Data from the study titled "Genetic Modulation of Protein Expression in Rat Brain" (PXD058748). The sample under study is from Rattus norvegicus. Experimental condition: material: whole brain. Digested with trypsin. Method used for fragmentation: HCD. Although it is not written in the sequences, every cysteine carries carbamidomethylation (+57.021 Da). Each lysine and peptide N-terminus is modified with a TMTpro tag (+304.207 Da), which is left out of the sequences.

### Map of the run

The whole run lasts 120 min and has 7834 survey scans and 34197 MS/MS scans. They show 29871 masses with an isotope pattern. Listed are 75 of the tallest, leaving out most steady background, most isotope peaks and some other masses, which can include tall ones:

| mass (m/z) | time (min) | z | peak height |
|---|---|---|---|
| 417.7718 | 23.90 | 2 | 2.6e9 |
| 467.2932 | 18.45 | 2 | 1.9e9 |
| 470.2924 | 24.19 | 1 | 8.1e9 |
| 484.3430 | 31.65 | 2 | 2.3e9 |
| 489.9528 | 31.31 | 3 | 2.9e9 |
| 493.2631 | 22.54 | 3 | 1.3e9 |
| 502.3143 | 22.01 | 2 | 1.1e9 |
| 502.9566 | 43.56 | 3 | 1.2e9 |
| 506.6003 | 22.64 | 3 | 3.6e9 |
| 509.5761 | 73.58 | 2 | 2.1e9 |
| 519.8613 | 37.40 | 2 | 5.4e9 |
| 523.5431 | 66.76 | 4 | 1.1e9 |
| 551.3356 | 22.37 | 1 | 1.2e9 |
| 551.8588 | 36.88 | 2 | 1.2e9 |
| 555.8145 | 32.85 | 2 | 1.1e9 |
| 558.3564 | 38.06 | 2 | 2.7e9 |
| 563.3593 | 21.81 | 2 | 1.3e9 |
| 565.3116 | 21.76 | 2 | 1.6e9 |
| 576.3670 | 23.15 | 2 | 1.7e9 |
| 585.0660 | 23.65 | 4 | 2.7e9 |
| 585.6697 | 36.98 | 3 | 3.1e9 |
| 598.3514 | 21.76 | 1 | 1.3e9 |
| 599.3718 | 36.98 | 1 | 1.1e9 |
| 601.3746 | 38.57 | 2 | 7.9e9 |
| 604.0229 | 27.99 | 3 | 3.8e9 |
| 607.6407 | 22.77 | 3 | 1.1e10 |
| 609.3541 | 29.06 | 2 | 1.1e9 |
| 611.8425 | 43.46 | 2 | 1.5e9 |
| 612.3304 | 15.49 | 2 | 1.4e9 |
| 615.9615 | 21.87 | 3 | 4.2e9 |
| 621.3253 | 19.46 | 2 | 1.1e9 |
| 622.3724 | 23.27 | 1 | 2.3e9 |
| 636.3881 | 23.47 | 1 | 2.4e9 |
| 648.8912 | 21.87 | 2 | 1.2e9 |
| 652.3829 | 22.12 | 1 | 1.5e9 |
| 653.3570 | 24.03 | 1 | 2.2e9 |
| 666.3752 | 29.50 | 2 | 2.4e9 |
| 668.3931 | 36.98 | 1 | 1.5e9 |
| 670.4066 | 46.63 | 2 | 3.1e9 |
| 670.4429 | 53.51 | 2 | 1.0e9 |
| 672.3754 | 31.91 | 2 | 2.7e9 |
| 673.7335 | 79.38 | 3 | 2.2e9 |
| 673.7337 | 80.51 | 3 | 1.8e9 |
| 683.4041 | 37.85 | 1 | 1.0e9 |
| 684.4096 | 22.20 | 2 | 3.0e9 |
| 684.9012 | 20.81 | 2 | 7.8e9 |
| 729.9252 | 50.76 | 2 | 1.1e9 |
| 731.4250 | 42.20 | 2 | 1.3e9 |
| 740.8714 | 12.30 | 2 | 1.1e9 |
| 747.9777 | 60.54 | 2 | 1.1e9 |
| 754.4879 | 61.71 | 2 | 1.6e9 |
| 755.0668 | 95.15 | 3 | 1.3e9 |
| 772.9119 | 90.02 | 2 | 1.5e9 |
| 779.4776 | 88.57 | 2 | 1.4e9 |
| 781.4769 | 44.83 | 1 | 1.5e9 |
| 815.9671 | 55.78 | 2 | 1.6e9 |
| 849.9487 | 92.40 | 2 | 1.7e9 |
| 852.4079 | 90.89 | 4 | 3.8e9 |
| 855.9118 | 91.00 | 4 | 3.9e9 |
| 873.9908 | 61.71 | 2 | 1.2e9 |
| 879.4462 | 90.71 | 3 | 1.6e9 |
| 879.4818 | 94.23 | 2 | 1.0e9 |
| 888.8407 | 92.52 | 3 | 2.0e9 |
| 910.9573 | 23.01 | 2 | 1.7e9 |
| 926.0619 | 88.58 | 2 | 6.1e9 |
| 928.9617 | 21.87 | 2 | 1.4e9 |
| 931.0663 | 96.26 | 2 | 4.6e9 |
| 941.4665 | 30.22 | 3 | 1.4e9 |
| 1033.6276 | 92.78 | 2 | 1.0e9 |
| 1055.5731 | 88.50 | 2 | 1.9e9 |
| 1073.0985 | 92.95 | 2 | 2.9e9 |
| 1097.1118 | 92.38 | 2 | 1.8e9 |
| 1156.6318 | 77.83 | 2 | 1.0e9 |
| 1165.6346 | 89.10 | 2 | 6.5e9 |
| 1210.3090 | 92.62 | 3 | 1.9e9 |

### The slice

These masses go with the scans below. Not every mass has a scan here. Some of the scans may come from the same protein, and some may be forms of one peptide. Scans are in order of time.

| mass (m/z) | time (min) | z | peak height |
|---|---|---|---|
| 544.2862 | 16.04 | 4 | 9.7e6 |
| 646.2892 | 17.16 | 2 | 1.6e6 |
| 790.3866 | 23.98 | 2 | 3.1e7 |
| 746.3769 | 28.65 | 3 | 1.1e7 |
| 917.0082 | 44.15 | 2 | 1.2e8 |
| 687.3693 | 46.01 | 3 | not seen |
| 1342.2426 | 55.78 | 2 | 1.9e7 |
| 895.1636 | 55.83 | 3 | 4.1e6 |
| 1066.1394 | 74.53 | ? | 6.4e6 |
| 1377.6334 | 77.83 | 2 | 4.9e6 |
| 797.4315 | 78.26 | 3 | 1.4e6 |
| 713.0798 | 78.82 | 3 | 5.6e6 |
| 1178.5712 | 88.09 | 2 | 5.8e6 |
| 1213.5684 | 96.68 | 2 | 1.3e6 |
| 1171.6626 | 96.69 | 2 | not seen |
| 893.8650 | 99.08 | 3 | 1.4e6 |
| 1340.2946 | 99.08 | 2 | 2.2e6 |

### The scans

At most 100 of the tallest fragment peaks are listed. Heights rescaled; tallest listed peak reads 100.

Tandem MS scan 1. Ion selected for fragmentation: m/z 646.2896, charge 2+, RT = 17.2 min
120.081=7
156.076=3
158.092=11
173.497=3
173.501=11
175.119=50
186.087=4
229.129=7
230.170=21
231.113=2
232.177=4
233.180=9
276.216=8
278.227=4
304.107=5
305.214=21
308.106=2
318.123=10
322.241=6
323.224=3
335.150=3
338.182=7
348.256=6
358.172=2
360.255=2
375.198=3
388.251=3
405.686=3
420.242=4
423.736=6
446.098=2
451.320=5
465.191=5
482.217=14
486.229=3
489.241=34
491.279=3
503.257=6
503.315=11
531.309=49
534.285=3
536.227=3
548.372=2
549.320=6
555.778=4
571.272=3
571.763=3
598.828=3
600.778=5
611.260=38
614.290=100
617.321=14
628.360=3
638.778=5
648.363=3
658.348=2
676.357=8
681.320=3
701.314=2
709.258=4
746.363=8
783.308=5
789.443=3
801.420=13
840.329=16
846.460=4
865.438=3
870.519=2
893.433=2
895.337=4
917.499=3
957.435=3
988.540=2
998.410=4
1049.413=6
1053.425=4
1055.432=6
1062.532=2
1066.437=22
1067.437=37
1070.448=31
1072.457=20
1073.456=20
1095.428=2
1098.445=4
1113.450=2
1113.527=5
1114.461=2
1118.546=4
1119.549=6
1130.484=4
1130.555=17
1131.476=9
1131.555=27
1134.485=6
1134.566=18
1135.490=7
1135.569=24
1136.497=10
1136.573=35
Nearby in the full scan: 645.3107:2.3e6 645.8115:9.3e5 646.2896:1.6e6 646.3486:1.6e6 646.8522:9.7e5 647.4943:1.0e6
Peak identities: y1 +R 175.12, y2 +C 335.15, y3 +F 482.22, y4 +E 611.26, y6 +GD 783.31, y7 +G 840.33, b4 681.32, b6 +EF 957.44, y1-17 158.09, y2-17 318.12, y3-17 465.19, y5-17 709.26, b4-64 617.32, b5-64 746.36, b6-64 893.43, precursor-64^2 614.29, Imm-F 120.08, tag ion 305.21
Interpretation: M(+15.99)GGDEFCR (high)
From: Atlastin GTPase 2 (Atl2, A0ABK0L7Q4)
Further peaks fit a co-eluting peptide: GEGQLGAAER [z=2] - y3 375.20, b2 491.28, y5 503.26, b4 676.36, b5 789.44, y8 801.42, b6 846.46, b7 917.50, b8 988.54

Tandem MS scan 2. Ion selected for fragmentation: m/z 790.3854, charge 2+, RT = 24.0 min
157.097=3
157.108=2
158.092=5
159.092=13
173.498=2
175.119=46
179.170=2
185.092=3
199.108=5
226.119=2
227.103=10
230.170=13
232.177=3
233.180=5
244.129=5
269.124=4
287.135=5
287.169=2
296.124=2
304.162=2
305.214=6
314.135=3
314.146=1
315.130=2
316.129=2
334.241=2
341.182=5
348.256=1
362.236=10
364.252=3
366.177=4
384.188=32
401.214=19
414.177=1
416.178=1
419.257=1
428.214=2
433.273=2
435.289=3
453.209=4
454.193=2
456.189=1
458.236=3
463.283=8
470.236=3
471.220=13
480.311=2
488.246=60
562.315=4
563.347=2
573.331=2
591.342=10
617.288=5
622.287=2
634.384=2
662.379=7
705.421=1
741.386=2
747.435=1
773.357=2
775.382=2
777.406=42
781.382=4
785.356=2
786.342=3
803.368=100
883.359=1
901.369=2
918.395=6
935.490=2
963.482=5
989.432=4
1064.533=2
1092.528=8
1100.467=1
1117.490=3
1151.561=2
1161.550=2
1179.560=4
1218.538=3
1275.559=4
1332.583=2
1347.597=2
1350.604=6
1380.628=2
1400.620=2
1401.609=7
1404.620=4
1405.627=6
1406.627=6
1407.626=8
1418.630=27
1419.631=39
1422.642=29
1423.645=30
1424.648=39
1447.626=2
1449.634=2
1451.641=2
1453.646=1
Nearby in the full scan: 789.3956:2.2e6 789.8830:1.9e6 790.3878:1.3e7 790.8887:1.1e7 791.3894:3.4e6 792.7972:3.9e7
Peak identities: y1 +R 175.12, y2 +E 304.16, y3 +P 401.21, y4 +S 488.25, y5 +E 617.29, y6 +W 803.37, y7 +D 918.40, y8 +A 989.43, y9 +Q 1117.49, y10 +T 1218.54, b1 +G 362.24, b2 +T 463.28, b3 +Q 591.34, b4 +A 662.38, b5 +D 777.41, b6 +W 963.48, b7 +E 1092.53, b8 +S 1179.56, y1-18 157.11, y1-17 158.09, y2-17 287.14, y3-17 384.19, y4-18 470.24, y4-17 471.22, y6-18 785.36, y6-17 786.34, y7-17 901.37, y9-17 1100.47, b3-18 573.33, b8-18 1161.55, a1 334.24, a2 435.29, a3 563.35, a4 634.38, a6 935.49, a7 1064.53, a8 1151.56, precursor-18^2 781.38, int(SP-28) 157.10, int(SP) 185.09, int(PE-28) 199.11, int(PE) 227.10, int(ESP-18) 296.12, int(ESP) 314.14, int(QAD) 315.13, int(WE) 316.13, int(TQAD) 416.18, Imm-W 159.09, tag ion 305.21
Interpretation: GTQADWESPER (high)
From: Voltage-dependent R-type calcium channel subunit alpha-1E (Cacna1e, Q07652)

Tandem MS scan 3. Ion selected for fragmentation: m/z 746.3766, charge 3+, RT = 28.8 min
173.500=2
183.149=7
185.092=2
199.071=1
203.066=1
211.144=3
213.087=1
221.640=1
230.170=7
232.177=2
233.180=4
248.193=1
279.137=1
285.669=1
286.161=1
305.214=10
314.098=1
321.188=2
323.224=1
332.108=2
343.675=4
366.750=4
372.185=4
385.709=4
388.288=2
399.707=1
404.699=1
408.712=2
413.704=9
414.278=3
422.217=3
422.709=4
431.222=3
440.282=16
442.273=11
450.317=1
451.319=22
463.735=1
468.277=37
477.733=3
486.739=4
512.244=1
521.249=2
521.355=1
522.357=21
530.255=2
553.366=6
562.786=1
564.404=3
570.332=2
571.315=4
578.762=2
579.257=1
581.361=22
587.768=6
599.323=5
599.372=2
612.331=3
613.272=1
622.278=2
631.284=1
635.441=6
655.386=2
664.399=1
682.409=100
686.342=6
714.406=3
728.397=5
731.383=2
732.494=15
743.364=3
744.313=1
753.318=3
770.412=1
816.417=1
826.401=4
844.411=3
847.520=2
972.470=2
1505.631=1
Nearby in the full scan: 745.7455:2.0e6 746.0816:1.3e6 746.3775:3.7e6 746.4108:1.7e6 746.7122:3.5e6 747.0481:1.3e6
Peak identities: y1 +K 451.32, y2 +A 522.36, y3 +L 635.44, y4 +P 732.49, y4^2 366.75, y5 +D 847.52, b1 +H 442.27, b1^2 221.64, b2 +E 571.32, b2^2 286.16, b3 +D 686.34, b3^2 343.68, b4 +G 743.36, b4^2 372.19, b5 +T 844.41, b5^2 422.71, b6 +Q 972.47, b6^2 486.74, b7^2 +S 530.26, b8^2 +D 587.77, b9^2 +S 631.28, b11 +ED 1505.63, b11^2 753.32, b5-18 826.40, b5-18^2 413.70, b6-18^2 477.73, b7-18^2 521.25, b8-18^2 578.76, b8-17^2 579.26, b9-18^2 622.28, b11-18^2 744.31, a1 414.28, a5 816.42, int(DSE-18) 314.10, int(DSE) 332.11, tag ion 305.21
Interpretation: HEDGTQSDSEDPLAK (high)
From: Centrosomal protein 170B (Cep170b, D4A1G8)

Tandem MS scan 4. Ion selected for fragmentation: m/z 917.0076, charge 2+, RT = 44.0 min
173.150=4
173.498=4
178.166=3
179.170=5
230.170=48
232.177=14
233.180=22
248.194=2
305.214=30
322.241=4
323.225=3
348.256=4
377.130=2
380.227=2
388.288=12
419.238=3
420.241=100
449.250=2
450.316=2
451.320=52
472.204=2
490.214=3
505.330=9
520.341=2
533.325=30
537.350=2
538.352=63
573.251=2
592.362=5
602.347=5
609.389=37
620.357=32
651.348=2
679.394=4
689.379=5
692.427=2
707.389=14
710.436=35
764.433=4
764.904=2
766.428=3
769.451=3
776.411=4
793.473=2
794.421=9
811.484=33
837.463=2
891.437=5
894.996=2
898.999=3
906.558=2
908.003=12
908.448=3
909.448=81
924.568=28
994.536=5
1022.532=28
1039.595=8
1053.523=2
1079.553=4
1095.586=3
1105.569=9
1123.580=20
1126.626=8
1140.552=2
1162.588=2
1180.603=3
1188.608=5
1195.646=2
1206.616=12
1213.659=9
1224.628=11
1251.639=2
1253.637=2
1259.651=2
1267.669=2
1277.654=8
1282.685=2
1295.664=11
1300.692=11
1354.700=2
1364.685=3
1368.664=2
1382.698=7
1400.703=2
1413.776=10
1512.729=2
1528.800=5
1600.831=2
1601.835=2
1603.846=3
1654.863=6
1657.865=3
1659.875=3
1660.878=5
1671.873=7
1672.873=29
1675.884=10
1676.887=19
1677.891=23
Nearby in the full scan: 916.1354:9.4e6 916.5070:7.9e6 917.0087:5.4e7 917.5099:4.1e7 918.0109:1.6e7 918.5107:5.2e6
Peak identities: y1 +K 451.32, y2 +S 538.35, y3 +A 609.39, y4 +T 710.44, y5 +T 811.48, y6 +L 924.57, y7 +D 1039.60, y8 +S 1126.63, y9 +S 1213.66, y10 +S 1300.69, y11 +L 1413.78, b1 +D 420.24, b2 +L 533.33, b3 +S 620.36, b4 +S 707.39, b5 +S 794.42, b6 +D 909.45, b7 +L 1022.53, b8 +T 1123.58, b9 +T 1224.63, b10 +A 1295.66, b11 +S 1382.70, y2-18 520.34, y4-18 692.43, y5-18 793.47, y6-18 906.56, y9-18 1195.65, y10-18 1282.69, b3-18 602.35, b4-18 689.38, b5-18 776.41, b6-18 891.44, b8-18 1105.57, b9-18 1206.62, b10-18 1277.65, b11-18 1364.69, a2 505.33, a3 592.36, a4 679.39, a5 766.43, a7 994.54, a8 1095.59, a10 1267.67, a11 1354.70, precursor-18^2 908.00, int(SSSD) 377.13, tag ion 305.21
Interpretation: DLSSSDLTTASK (high)
From: Alpha-1-macroglobulin (A1m, Q63041)

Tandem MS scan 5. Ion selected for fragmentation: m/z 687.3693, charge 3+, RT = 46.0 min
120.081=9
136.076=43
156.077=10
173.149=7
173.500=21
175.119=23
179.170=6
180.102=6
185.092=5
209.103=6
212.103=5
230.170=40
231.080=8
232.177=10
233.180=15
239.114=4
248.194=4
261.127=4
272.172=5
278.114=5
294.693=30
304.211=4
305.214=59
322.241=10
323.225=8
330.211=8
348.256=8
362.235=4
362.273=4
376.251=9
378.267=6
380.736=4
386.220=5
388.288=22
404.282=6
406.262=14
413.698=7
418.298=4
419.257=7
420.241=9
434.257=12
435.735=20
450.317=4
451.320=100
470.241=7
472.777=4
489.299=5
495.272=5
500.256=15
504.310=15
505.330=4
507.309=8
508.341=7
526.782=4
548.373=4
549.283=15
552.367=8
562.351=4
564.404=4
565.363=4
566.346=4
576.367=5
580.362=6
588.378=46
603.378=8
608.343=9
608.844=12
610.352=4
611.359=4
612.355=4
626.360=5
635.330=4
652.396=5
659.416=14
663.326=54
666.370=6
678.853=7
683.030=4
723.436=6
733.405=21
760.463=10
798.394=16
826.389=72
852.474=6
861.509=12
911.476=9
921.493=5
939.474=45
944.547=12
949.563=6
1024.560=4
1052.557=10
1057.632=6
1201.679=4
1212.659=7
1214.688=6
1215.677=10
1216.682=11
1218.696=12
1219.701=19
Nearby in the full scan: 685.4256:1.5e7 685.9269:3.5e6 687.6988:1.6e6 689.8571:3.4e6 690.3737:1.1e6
Peak identities: y1 +K 451.32, y2 +H 588.38, y2^2 294.69, y3 +A 659.42, y3^2 330.21, y4 +T 760.46, y4^2 380.74, y5 +T 861.51, b1 +E 434.26, b2 +D 549.28, b3 +N 663.33, b4 +Y 826.39, b5 +I 939.47, b6 +I 1052.56, y6-64 944.55, y7-64 1057.63, a1 406.26, a3 635.33, a4 798.39, a5 911.48, a6 1024.56, int(AH) 209.10, int(IM(+15.99)) 261.13, int(NY) 278.11, Imm-Y 136.08, tag ion 305.21
Interpretation: EDNYIIM(+15.99)TTAHK (high)
From: Endoplasmic reticulum lectin (Erlec1, A6JQD3)

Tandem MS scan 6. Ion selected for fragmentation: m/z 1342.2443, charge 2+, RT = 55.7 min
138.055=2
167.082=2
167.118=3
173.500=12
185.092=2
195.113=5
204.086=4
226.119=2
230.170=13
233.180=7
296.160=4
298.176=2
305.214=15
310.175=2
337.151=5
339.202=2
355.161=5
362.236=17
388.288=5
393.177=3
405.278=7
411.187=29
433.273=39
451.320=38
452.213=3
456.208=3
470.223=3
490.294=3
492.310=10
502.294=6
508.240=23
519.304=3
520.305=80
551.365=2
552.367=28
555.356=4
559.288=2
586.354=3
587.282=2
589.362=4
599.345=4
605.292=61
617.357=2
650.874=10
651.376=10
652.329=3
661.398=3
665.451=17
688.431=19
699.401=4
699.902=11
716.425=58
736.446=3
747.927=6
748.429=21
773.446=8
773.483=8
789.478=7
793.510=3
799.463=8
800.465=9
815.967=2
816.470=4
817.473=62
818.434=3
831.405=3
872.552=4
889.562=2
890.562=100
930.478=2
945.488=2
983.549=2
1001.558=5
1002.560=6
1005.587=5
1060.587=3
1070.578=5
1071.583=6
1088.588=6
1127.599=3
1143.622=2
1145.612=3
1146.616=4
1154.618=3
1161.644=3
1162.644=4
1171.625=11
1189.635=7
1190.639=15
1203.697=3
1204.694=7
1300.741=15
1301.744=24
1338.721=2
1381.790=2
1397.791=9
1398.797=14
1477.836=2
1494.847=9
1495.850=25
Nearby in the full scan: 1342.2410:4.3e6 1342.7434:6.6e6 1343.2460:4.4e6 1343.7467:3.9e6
Peak identities: y1 +K 451.32, y2 +T 552.37, y3 +L 665.45, y4 +Q 793.51, y5 +P 890.56, y6 +D 1005.59, y8 +PT 1203.70, y9 +P 1300.74, y10 +P 1397.79, y10^2 699.40, y11 +P 1494.85, y11^2 747.93, b1 +G 362.24, b2 +A 433.27, b3 +S 520.31, b4 +P 617.36, b5 +V 716.43, b6 +T 817.47, b8 +PS 1001.56, b9 +S 1088.59, b10 +T 1189.64, y5-18 872.55, b3-18 502.29, b4-18 599.35, b6-18 799.46, b8-18 983.55, b9-18 1070.58, b10-18 1171.63, a2 405.28, a3 492.31, a4 589.36, a5 688.43, a6 789.48, a9 1060.59, a10 1161.64, int(SP-18) 167.08, int(PP-28) 167.12, int(SP) 185.09, int(PP) 195.11, int(PQ) 226.12, int(TPP) 296.16, int(PVT) 298.18, int(PQL) 339.20, int(PPTD) 411.19, int(PSSTP) 470.22, int(PPPTD) 508.24, int(PPPPTD) 605.29, int(PTDPQL) 652.33, tag ion 305.21, b8 isotope 1002.56, b9-18 isotope 1071.58, a10 isotope 1162.64, y9 isotope 1301.74, y10 isotope 1398.80
Interpretation: GASPVTPSSTPPPPTDPQLTK (high)
From: Centrosomal protein 170B (Cep170b, D4A1G8)

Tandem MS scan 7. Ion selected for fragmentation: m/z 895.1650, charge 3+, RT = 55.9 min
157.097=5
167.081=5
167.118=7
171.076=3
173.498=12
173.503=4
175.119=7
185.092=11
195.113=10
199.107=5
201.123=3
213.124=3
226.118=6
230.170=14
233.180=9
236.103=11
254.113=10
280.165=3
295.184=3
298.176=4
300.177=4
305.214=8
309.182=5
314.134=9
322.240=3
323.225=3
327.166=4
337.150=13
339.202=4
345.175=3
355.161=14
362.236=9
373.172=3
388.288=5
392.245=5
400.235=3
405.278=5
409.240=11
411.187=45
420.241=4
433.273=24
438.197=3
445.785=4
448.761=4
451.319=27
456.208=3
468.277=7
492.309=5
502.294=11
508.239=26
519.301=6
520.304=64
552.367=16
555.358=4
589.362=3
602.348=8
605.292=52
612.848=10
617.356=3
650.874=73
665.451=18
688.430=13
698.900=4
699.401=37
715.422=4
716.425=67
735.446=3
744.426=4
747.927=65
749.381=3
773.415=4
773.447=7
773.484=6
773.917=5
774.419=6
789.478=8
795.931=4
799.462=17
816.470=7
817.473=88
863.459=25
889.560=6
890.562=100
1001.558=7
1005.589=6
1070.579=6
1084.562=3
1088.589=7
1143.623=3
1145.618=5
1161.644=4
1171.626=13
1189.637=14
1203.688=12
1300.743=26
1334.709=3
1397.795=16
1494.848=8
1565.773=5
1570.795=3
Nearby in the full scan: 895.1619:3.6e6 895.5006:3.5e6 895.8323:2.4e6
The same neutral mass as scan 6, in a different charge state and at about the same time. Shared peaks include that scan's y5, y6, y8, y9, y10, y10^2, y11 and y11^2.
Peak identities: y1 +K 451.32, y2 +T 552.37, y3 +L 665.45, y5 +PQ 890.56, y5^2 445.79, y6 +D 1005.59, y8 +PT 1203.69, y8^2 602.35, y9 +P 1300.74, y9^2 650.87, y10 +P 1397.80, y10^2 699.40, y11 +P 1494.85, y11^2 747.93, b1 +G 362.24, b2 +A 433.27, b3 +S 520.30, b4 +P 617.36, b5 +V 716.43, b6 +T 817.47, b8 +PS 1001.56, b9 +S 1088.59, b10 +T 1189.64, b3-18 502.29, b6-18 799.46, b9-18 1070.58, b10-18 1171.63, a2 405.28, a3 492.31, a4 589.36, a5 688.43, a6 789.48, a10 1161.64, int(SP-28) 157.10, int(SP-18) 167.08, int(PP-28) 167.12, int(SP) 185.09, int(PP) 195.11, int(TP) 199.11, int(VT) 201.12, int(PQ) 226.12, int(PVT-18) 280.17, int(PVT) 298.18, int(PTD) 314.13, int(PQL) 339.20, int(TPSS) 373.17, int(PPTD) 411.19, int(PPPTD) 508.24, int(PPPPTD) 605.29, tag ion 305.21
Interpretation: GASPVTPSSTPPPPTDPQLTK (high)
From: Centrosomal protein 170B (Cep170b, D4A1G8)

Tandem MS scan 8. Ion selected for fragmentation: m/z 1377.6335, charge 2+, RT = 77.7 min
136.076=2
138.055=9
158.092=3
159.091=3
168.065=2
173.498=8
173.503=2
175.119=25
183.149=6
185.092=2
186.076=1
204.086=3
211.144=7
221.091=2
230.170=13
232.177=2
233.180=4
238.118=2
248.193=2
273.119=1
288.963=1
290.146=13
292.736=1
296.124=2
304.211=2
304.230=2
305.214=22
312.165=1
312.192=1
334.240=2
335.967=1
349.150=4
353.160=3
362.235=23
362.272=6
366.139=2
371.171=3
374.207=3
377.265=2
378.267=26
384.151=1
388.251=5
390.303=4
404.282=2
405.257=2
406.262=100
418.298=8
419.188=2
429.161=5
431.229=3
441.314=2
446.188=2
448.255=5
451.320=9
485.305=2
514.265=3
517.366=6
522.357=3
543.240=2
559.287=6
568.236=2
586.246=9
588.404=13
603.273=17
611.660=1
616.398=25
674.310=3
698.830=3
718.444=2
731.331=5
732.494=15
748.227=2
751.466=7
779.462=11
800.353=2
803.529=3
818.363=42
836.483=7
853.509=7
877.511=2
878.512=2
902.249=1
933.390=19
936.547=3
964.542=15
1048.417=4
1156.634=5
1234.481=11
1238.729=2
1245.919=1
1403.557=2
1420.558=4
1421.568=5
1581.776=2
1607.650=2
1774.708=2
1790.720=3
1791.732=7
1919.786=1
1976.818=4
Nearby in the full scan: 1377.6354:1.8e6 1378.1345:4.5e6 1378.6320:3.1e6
Peak identities: y1 +R 175.12, y2 +D 290.15, y3 +E 419.19, y5 +PS 603.27, y6 +A 674.31, y7 +G 731.33, y8 +S 818.36, y9 +D 933.39, y10 +D 1048.42, y12 +GE 1234.48, y13 +W 1420.56, y16 +PSW 1790.72, b1 +T 406.26, b3 +PL 616.40, b4 +Y 779.46, b5 +G 836.48, b6 +Q 964.54, y1-17 158.09, y2-17 273.12, y5-17 586.25, y8-18 800.35, b2-18 485.31, a1 378.27, a3 588.40, a4 751.47, a6 936.55, int(PL-28) 183.15, int(PS) 185.09, int(PL) 211.14, int(YG) 221.09, int(YGQ) 349.15, int(PSW-18) 353.16, int(PSW) 371.17, int(PLY) 374.21, int(PSED) 429.16, int(PLYG) 431.23, int(PLYGQ) 559.29, Imm-Y 136.08, Imm-W 159.09, tag ion 305.21, y13 isotope 1421.57
Interpretation: TPLYGQPSWWGEDDSGAPSEDR (high)
From: Centrosomal protein 170B (Cep170b, D4A1G8)

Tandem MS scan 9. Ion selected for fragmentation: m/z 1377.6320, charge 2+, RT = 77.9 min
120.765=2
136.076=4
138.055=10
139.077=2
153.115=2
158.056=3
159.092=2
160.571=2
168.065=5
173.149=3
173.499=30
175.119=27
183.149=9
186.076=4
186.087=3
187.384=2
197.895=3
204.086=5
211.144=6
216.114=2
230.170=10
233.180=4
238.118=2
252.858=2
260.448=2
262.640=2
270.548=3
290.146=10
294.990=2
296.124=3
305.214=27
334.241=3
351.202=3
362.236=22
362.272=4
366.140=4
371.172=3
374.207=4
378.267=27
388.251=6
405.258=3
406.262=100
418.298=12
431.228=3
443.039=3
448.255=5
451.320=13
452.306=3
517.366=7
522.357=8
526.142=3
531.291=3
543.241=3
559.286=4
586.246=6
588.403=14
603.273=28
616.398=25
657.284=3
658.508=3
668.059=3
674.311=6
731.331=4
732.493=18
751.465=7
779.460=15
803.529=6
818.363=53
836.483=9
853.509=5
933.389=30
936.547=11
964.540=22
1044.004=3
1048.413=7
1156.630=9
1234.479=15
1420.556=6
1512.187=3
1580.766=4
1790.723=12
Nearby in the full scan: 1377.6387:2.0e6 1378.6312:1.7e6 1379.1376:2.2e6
Same precursor as scan 8 and at about the same time. Shared peaks include scan 8's y6, y7, y8, y9, y10, y12, y13 and y16.
Peak identities: y1 +R 175.12, y2 +D 290.15, y5 +PSE 603.27, y6 +A 674.31, y7 +G 731.33, y8 +S 818.36, y9 +D 933.39, y10 +D 1048.41, y12 +GE 1234.48, y13 +W 1420.56, y16 +PSW 1790.72, b1 +T 406.26, b3 +PL 616.40, b4 +Y 779.46, b5 +G 836.48, b6 +Q 964.54, y5-17 586.25, y6-17 657.28, a1 378.27, a3 588.40, a4 751.47, a6 936.55, int(PL-28) 183.15, int(GQ) 186.09, int(PL) 211.14, int(PSW) 371.17, int(PLY) 374.21, int(PLYG) 431.23, int(PLYGQ) 559.29, Imm-Y 136.08, Imm-W 159.09, tag ion 305.21
Interpretation: TPLYGQPSWWGEDDSGAPSEDR (high)
From: Centrosomal protein 170B (Cep170b, D4A1G8)

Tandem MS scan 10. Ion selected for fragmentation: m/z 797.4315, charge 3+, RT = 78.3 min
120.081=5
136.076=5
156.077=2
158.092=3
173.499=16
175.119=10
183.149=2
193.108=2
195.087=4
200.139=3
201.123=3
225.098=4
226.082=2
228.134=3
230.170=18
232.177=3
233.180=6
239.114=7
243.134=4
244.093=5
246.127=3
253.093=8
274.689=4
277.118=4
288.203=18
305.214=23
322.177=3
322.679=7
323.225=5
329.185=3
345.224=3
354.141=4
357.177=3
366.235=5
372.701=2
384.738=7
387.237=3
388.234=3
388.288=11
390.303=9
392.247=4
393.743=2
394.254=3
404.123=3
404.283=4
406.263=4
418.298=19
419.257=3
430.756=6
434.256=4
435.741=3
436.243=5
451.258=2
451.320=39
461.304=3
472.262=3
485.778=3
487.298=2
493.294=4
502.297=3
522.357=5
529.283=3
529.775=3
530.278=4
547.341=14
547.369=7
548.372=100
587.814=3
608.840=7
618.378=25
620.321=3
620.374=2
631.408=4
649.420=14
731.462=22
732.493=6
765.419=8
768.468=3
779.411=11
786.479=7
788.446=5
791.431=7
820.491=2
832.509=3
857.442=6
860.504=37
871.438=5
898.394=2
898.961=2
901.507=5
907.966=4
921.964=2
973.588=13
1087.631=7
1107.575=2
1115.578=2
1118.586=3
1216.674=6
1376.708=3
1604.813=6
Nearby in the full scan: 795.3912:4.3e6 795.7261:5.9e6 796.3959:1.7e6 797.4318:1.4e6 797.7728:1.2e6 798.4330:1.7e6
Peak identities: y1 +K 451.32, y2 +P 548.37, y2^2 274.69, y3 +T 649.42, y4 +H 786.48, y4^2 393.74, y5 +D 901.51, y5^2 451.26, y7^2 +CI 587.81, b1 +L 418.30, b2 +E 547.34, b3 +A 618.38, b4 +L 731.46, b5 +E 860.50, b6 +L 973.59, b7 +N 1087.63, b8 +E 1216.67, b9 +C 1376.71, b11 +ID 1604.81, b12^2 +H 871.44, b13^2 +T 921.96, y3-18 631.41, y4-18 768.47, y4-18^2 384.74, a1 390.30, a5 832.51, precursor-18^3 791.43, int(LN-28) 200.14, int(DH-28) 225.10, int(NE-18) 226.08, int(LN) 228.13, int(HT) 239.11, int(LE) 243.13, int(NE) 244.09, int(DH) 253.09, int(DHT) 354.14, int(ELN) 357.18, int(NEC) 404.12, tag ion 305.21
Interpretation: LEALELNECIDHTPK (high)
From: Glutathione S-transferase omega-1 (Gsto1, Q9Z339)

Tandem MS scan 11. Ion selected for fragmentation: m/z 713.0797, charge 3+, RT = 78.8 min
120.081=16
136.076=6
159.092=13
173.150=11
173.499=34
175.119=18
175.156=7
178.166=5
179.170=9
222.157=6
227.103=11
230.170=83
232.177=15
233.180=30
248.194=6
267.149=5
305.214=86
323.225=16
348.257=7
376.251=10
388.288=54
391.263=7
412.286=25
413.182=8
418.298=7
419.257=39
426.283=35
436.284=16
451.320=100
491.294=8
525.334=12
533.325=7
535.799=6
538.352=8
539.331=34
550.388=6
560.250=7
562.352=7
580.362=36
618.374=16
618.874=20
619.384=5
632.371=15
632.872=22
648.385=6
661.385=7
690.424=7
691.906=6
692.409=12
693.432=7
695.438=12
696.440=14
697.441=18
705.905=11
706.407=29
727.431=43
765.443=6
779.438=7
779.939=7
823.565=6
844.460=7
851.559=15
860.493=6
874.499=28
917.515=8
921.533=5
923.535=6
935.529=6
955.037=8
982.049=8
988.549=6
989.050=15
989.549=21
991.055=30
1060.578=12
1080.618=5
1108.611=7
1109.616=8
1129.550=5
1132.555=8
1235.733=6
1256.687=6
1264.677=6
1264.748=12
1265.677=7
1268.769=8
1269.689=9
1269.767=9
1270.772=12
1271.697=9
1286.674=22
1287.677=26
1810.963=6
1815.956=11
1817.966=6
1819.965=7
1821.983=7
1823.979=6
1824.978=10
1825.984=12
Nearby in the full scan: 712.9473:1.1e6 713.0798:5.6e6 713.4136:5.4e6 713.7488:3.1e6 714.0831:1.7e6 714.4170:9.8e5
Peak identities: y1 +K 451.32, y2 +E 580.36, y3 +F 727.43, y4 +F 874.50, y5 +W 1060.58, y7 +PE 1286.67, b1 +N 419.26, b2 +K 851.56, b2^2 426.28, b4^2 +PE 539.33, b5^2 +W 632.37, b6^2 +F 705.91, b7^2 +F 779.44, y2-18 562.35, a1 391.26, a2 823.57, int(PEW) 413.18, int(PEWF) 560.25, Imm-F 120.08, Imm-W 159.09, tag ion 305.21, b5^2 isotope 632.87, b7^2 isotope 779.94, y7 isotope 1287.68
Interpretation: NKPEWFFEK (high)
From: Glutathione S-transferase omega-1 (Gsto1, Q9Z339)

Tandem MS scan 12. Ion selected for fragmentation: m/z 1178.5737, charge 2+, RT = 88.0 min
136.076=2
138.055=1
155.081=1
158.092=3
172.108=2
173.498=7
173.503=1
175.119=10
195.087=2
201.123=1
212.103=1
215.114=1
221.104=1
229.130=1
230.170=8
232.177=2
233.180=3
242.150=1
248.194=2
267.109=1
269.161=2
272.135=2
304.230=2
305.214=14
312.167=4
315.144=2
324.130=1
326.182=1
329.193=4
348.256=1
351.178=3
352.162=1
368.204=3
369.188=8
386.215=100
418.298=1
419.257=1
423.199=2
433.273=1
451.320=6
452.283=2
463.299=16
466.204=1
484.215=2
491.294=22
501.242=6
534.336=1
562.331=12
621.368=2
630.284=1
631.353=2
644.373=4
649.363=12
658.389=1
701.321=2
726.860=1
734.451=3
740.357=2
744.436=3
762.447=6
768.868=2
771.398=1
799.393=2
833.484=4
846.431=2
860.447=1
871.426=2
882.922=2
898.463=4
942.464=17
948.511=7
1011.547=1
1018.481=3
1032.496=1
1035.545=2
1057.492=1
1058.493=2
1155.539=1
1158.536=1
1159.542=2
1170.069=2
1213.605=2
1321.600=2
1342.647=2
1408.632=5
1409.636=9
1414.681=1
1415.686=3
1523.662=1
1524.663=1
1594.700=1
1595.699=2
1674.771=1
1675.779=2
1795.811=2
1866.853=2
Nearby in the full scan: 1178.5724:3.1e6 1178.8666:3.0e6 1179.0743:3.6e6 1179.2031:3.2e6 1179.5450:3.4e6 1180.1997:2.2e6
Peak identities: y1 +R 175.12, y3 +PG 329.19, y4 +G 386.22, y5 +D 501.24, y6 +E 630.28, y7 +A 701.32, y9 +GL 871.43, y10 +A 942.46, y11 +D 1057.49, y12 +T 1158.54, y13 +Y 1321.60, y14 +S 1408.63, y15 +D 1523.66, y16 +A 1594.70, b1 +W 491.29, b2 +A 562.33, b3 +S 649.36, b4 +L 762.45, b5 +A 833.48, b6 +D 948.51, b7 +S 1035.55, b10 +YTD 1414.68, y1-17 158.09, y2-17 215.11, y3-17 312.17, y4-18 368.20, y4-17 369.19, y5-17 484.22, b3-18 631.35, b4-18 744.44, a1 463.30, a2 534.34, a3 621.37, a4 734.45, precursor-17^2 1170.07, int(GP) 155.08, int(SL) 201.12, int(GPG) 212.10, int(AGL) 242.15, Imm-Y 136.08, tag ion 305.21, y11 isotope 1058.49, y15 isotope 1524.66
Interpretation: WASLADSYTDAGLAEDGPGR (high)
From: Centrosomal protein 170B (Cep170b, D4A1G8)

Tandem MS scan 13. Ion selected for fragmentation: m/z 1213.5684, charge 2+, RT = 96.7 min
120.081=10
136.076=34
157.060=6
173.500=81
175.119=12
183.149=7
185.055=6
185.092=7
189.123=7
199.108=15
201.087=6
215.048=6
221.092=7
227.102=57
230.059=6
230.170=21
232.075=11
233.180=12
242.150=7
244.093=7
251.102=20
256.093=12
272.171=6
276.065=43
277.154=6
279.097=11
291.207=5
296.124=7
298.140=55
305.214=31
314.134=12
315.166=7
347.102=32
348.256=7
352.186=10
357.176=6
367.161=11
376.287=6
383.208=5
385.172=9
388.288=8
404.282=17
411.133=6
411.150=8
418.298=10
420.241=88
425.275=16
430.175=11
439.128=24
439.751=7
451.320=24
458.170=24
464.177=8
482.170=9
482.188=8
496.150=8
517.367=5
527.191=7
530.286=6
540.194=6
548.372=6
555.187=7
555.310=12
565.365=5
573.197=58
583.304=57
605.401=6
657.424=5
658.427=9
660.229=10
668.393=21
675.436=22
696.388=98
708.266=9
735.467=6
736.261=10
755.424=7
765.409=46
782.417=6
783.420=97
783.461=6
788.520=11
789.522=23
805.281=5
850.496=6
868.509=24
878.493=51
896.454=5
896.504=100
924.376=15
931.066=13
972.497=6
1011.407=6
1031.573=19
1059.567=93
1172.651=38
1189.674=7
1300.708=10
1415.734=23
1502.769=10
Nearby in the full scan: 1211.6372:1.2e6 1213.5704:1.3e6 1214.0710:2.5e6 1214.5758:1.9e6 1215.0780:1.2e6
Peak identities: y2 +GL 189.12, y3 +Y 352.19, y8 924.38, y9 +S 1011.41, b1 +D 420.24, b2 +Y 583.30, b3 +L 696.39, b4 +S 783.42, b5 +L 896.50, b6 +Y 1059.57, b7 +L 1172.65, b8 +Q 1300.71, b9 +D 1415.73, b10 +S 1502.77, b4-18 765.41, b5-18 878.49, a2 555.31, a3 668.39, a4 755.42, a5 868.51, a6 1031.57, int(SP) 185.09, int(PE-28) 199.11, int(EA) 201.09, int(YG) 221.09, int(PE) 227.10, int(AC) 232.08, int(LQ) 242.15, int(QD) 244.09, int(DY-28) 251.10, int(CD) 276.07, int(YL) 277.15, int(DY) 279.10, int(SPE-18) 296.12, int(PEA) 298.14, int(SPE) 314.13, int(ACD) 347.10, int(LQD) 357.18, int(SPEA) 385.17, int(CDY) 439.13, int(PEAC) 458.17, int(CDYG) 496.15, int(PEACD) 573.20, int(PEACDY) 736.26, Imm-Y 136.08, tag ion 305.21
Interpretation: DYLSLYLQDSPEACDYGL (high)
From: Glutathione S-transferase omega-1 (Gsto1, Q9Z339)

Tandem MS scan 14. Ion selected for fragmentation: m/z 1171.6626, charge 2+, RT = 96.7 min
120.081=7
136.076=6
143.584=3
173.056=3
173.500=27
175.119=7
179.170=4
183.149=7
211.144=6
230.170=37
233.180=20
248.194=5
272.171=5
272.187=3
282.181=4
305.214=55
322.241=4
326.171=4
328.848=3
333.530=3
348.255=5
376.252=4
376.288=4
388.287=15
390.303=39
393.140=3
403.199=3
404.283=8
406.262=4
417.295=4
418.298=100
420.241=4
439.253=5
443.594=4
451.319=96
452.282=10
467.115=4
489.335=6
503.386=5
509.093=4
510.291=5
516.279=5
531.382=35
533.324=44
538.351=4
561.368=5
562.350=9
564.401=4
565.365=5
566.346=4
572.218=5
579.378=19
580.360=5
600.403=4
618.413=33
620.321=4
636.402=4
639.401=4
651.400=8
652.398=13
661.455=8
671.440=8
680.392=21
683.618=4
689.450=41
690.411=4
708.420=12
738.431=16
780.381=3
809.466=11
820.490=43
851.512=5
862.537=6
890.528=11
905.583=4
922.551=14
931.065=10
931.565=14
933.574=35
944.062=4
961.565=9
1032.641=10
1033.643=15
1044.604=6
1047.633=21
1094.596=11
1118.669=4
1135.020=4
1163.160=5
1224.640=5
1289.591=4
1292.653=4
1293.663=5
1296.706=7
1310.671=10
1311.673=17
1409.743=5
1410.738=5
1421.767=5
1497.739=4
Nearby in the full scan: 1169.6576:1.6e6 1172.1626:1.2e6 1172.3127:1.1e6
Peak identities: y1 +K 451.32, y2 +Q 579.38, y3 +E 708.42, y4 +T 809.47, y5 +L 922.55, y7 +GD 1094.60, y9 +SE 1310.67, y10 +V 1409.74, b1 +L 418.30, b2 +L 531.38, b3 +S 618.41, b4 +A 689.45, b5 +M 820.49, b6 +L 933.57, b7 +V 1032.64, y2-18 561.37, y2-17 562.35, y3-18 690.41, y9-18 1292.65, b3-18 600.40, b4-18 671.44, a1 390.30, a2 503.39, a4 661.46, a6 905.58, int(GD) 173.06, int(LSAM) 403.20, tag ion 305.21, y9-18 isotope 1293.66, y10 isotope 1410.74
Interpretation: LLSAMLVSEGDLTEQK (high)
From: Sister chromatid cohesion protein PDS5 homolog A (Pds5a, A4L9P7)

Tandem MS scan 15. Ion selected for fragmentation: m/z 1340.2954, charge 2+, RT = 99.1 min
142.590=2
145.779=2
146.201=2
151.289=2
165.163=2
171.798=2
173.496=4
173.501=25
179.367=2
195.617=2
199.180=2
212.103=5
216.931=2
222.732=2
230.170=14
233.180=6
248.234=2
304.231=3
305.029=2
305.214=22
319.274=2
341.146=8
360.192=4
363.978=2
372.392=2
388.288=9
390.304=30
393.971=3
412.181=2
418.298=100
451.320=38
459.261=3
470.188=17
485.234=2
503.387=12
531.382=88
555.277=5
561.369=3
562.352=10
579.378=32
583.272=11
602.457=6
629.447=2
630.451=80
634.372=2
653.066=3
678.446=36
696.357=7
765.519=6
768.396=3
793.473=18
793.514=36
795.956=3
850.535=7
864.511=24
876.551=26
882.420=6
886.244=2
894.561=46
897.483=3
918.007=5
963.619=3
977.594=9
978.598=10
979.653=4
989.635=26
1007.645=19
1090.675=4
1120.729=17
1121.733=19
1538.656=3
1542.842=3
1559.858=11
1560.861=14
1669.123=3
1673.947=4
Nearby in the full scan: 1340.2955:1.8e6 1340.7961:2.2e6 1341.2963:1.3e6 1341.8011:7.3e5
Peak identities: y1 +K 451.32, y2 +Q 579.38, y3 +V 678.45, y4 +D 793.47, y5 +A 864.51, y6 +I 977.59, y7 +L 1090.68, y11 1559.86, b1 +L 418.30, b2 +I 531.38, b3 +V 630.45, b4 +Y 793.51, b5 +T 894.56, b6 +I 1007.65, b7 +L 1120.73, y2-18 561.37, y2-17 562.35, y11-17 1542.84, b5-18 876.55, b6-18 989.64, a1 390.30, a2 503.39, a3 602.46, a4 765.52, a6 979.65, int(PN) 212.10, int(PNE) 341.15, int(PNEE) 470.19, int(PNEEL) 583.27, int(PNEELI) 696.36, tag ion 305.21, y6 isotope 978.60, b7 isotope 1121.73, y11 isotope 1560.86
Interpretation: LIVYTILPNEELIADVQK (high)
From: Alpha-1-macroglobulin (A1m, Q63041)

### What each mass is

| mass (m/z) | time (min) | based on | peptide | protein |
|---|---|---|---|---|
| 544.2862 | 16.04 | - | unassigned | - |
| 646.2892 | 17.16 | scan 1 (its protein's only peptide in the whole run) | M(+15.99)GGDEFCR | Atl2 (rests on one peptide) |
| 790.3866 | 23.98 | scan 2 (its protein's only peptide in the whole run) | GTQADWESPER | Cacna1e (rests on one peptide) |
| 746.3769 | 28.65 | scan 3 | HEDGTQSDSEDPLAK | Cep170b |
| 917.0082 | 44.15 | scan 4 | DLSSSDLTTASK | A1m |
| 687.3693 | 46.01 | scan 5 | EDNYIIM(+15.99)TTAHK | Erlec1 |
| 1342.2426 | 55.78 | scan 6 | GASPVTPSSTPPPPTDPQLTK | Cep170b |
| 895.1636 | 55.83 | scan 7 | GASPVTPSSTPPPPTDPQLTK | Cep170b |
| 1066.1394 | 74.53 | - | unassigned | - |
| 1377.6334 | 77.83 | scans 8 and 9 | TPLYGQPSWWGEDDSGAPSEDR | Cep170b |
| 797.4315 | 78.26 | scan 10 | LEALELNECIDHTPK | Gsto1 |
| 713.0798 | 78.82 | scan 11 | NKPEWFFEK | Gsto1 |
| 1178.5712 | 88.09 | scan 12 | WASLADSYTDAGLAEDGPGR | Cep170b |
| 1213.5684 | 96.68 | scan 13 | DYLSLYLQDSPEACDYGL | Gsto1 |
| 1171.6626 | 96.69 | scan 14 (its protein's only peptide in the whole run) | LLSAMLVSEGDLTEQK | Pds5a (rests on one peptide) |
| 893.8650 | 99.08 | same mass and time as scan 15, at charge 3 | LIVYTILPNEELIADVQK | A1m |
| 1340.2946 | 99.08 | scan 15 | LIVYTILPNEELIADVQK | A1m |

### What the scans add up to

- Scans 3, 6, 7, 8, 9 and 12: 4 peptides of Centrosomal protein 170B (Cep170b, D4A1G8). These scans cover residues 164-185, 354-368, 532-552 and 663-682 of its 1575 residues.
- Scans 4 and 15: 2 peptides of Alpha-1-macroglobulin (A1m, Q63041). These scans cover residues 539-556 and 1245-1256 of its 1500 residues.
- Scans 10, 11 and 13: 3 peptides of Glutathione S-transferase omega-1 (Gsto1, Q9Z339). These scans cover residues 58-66, 184-198 and 224-241 of its 241 residues.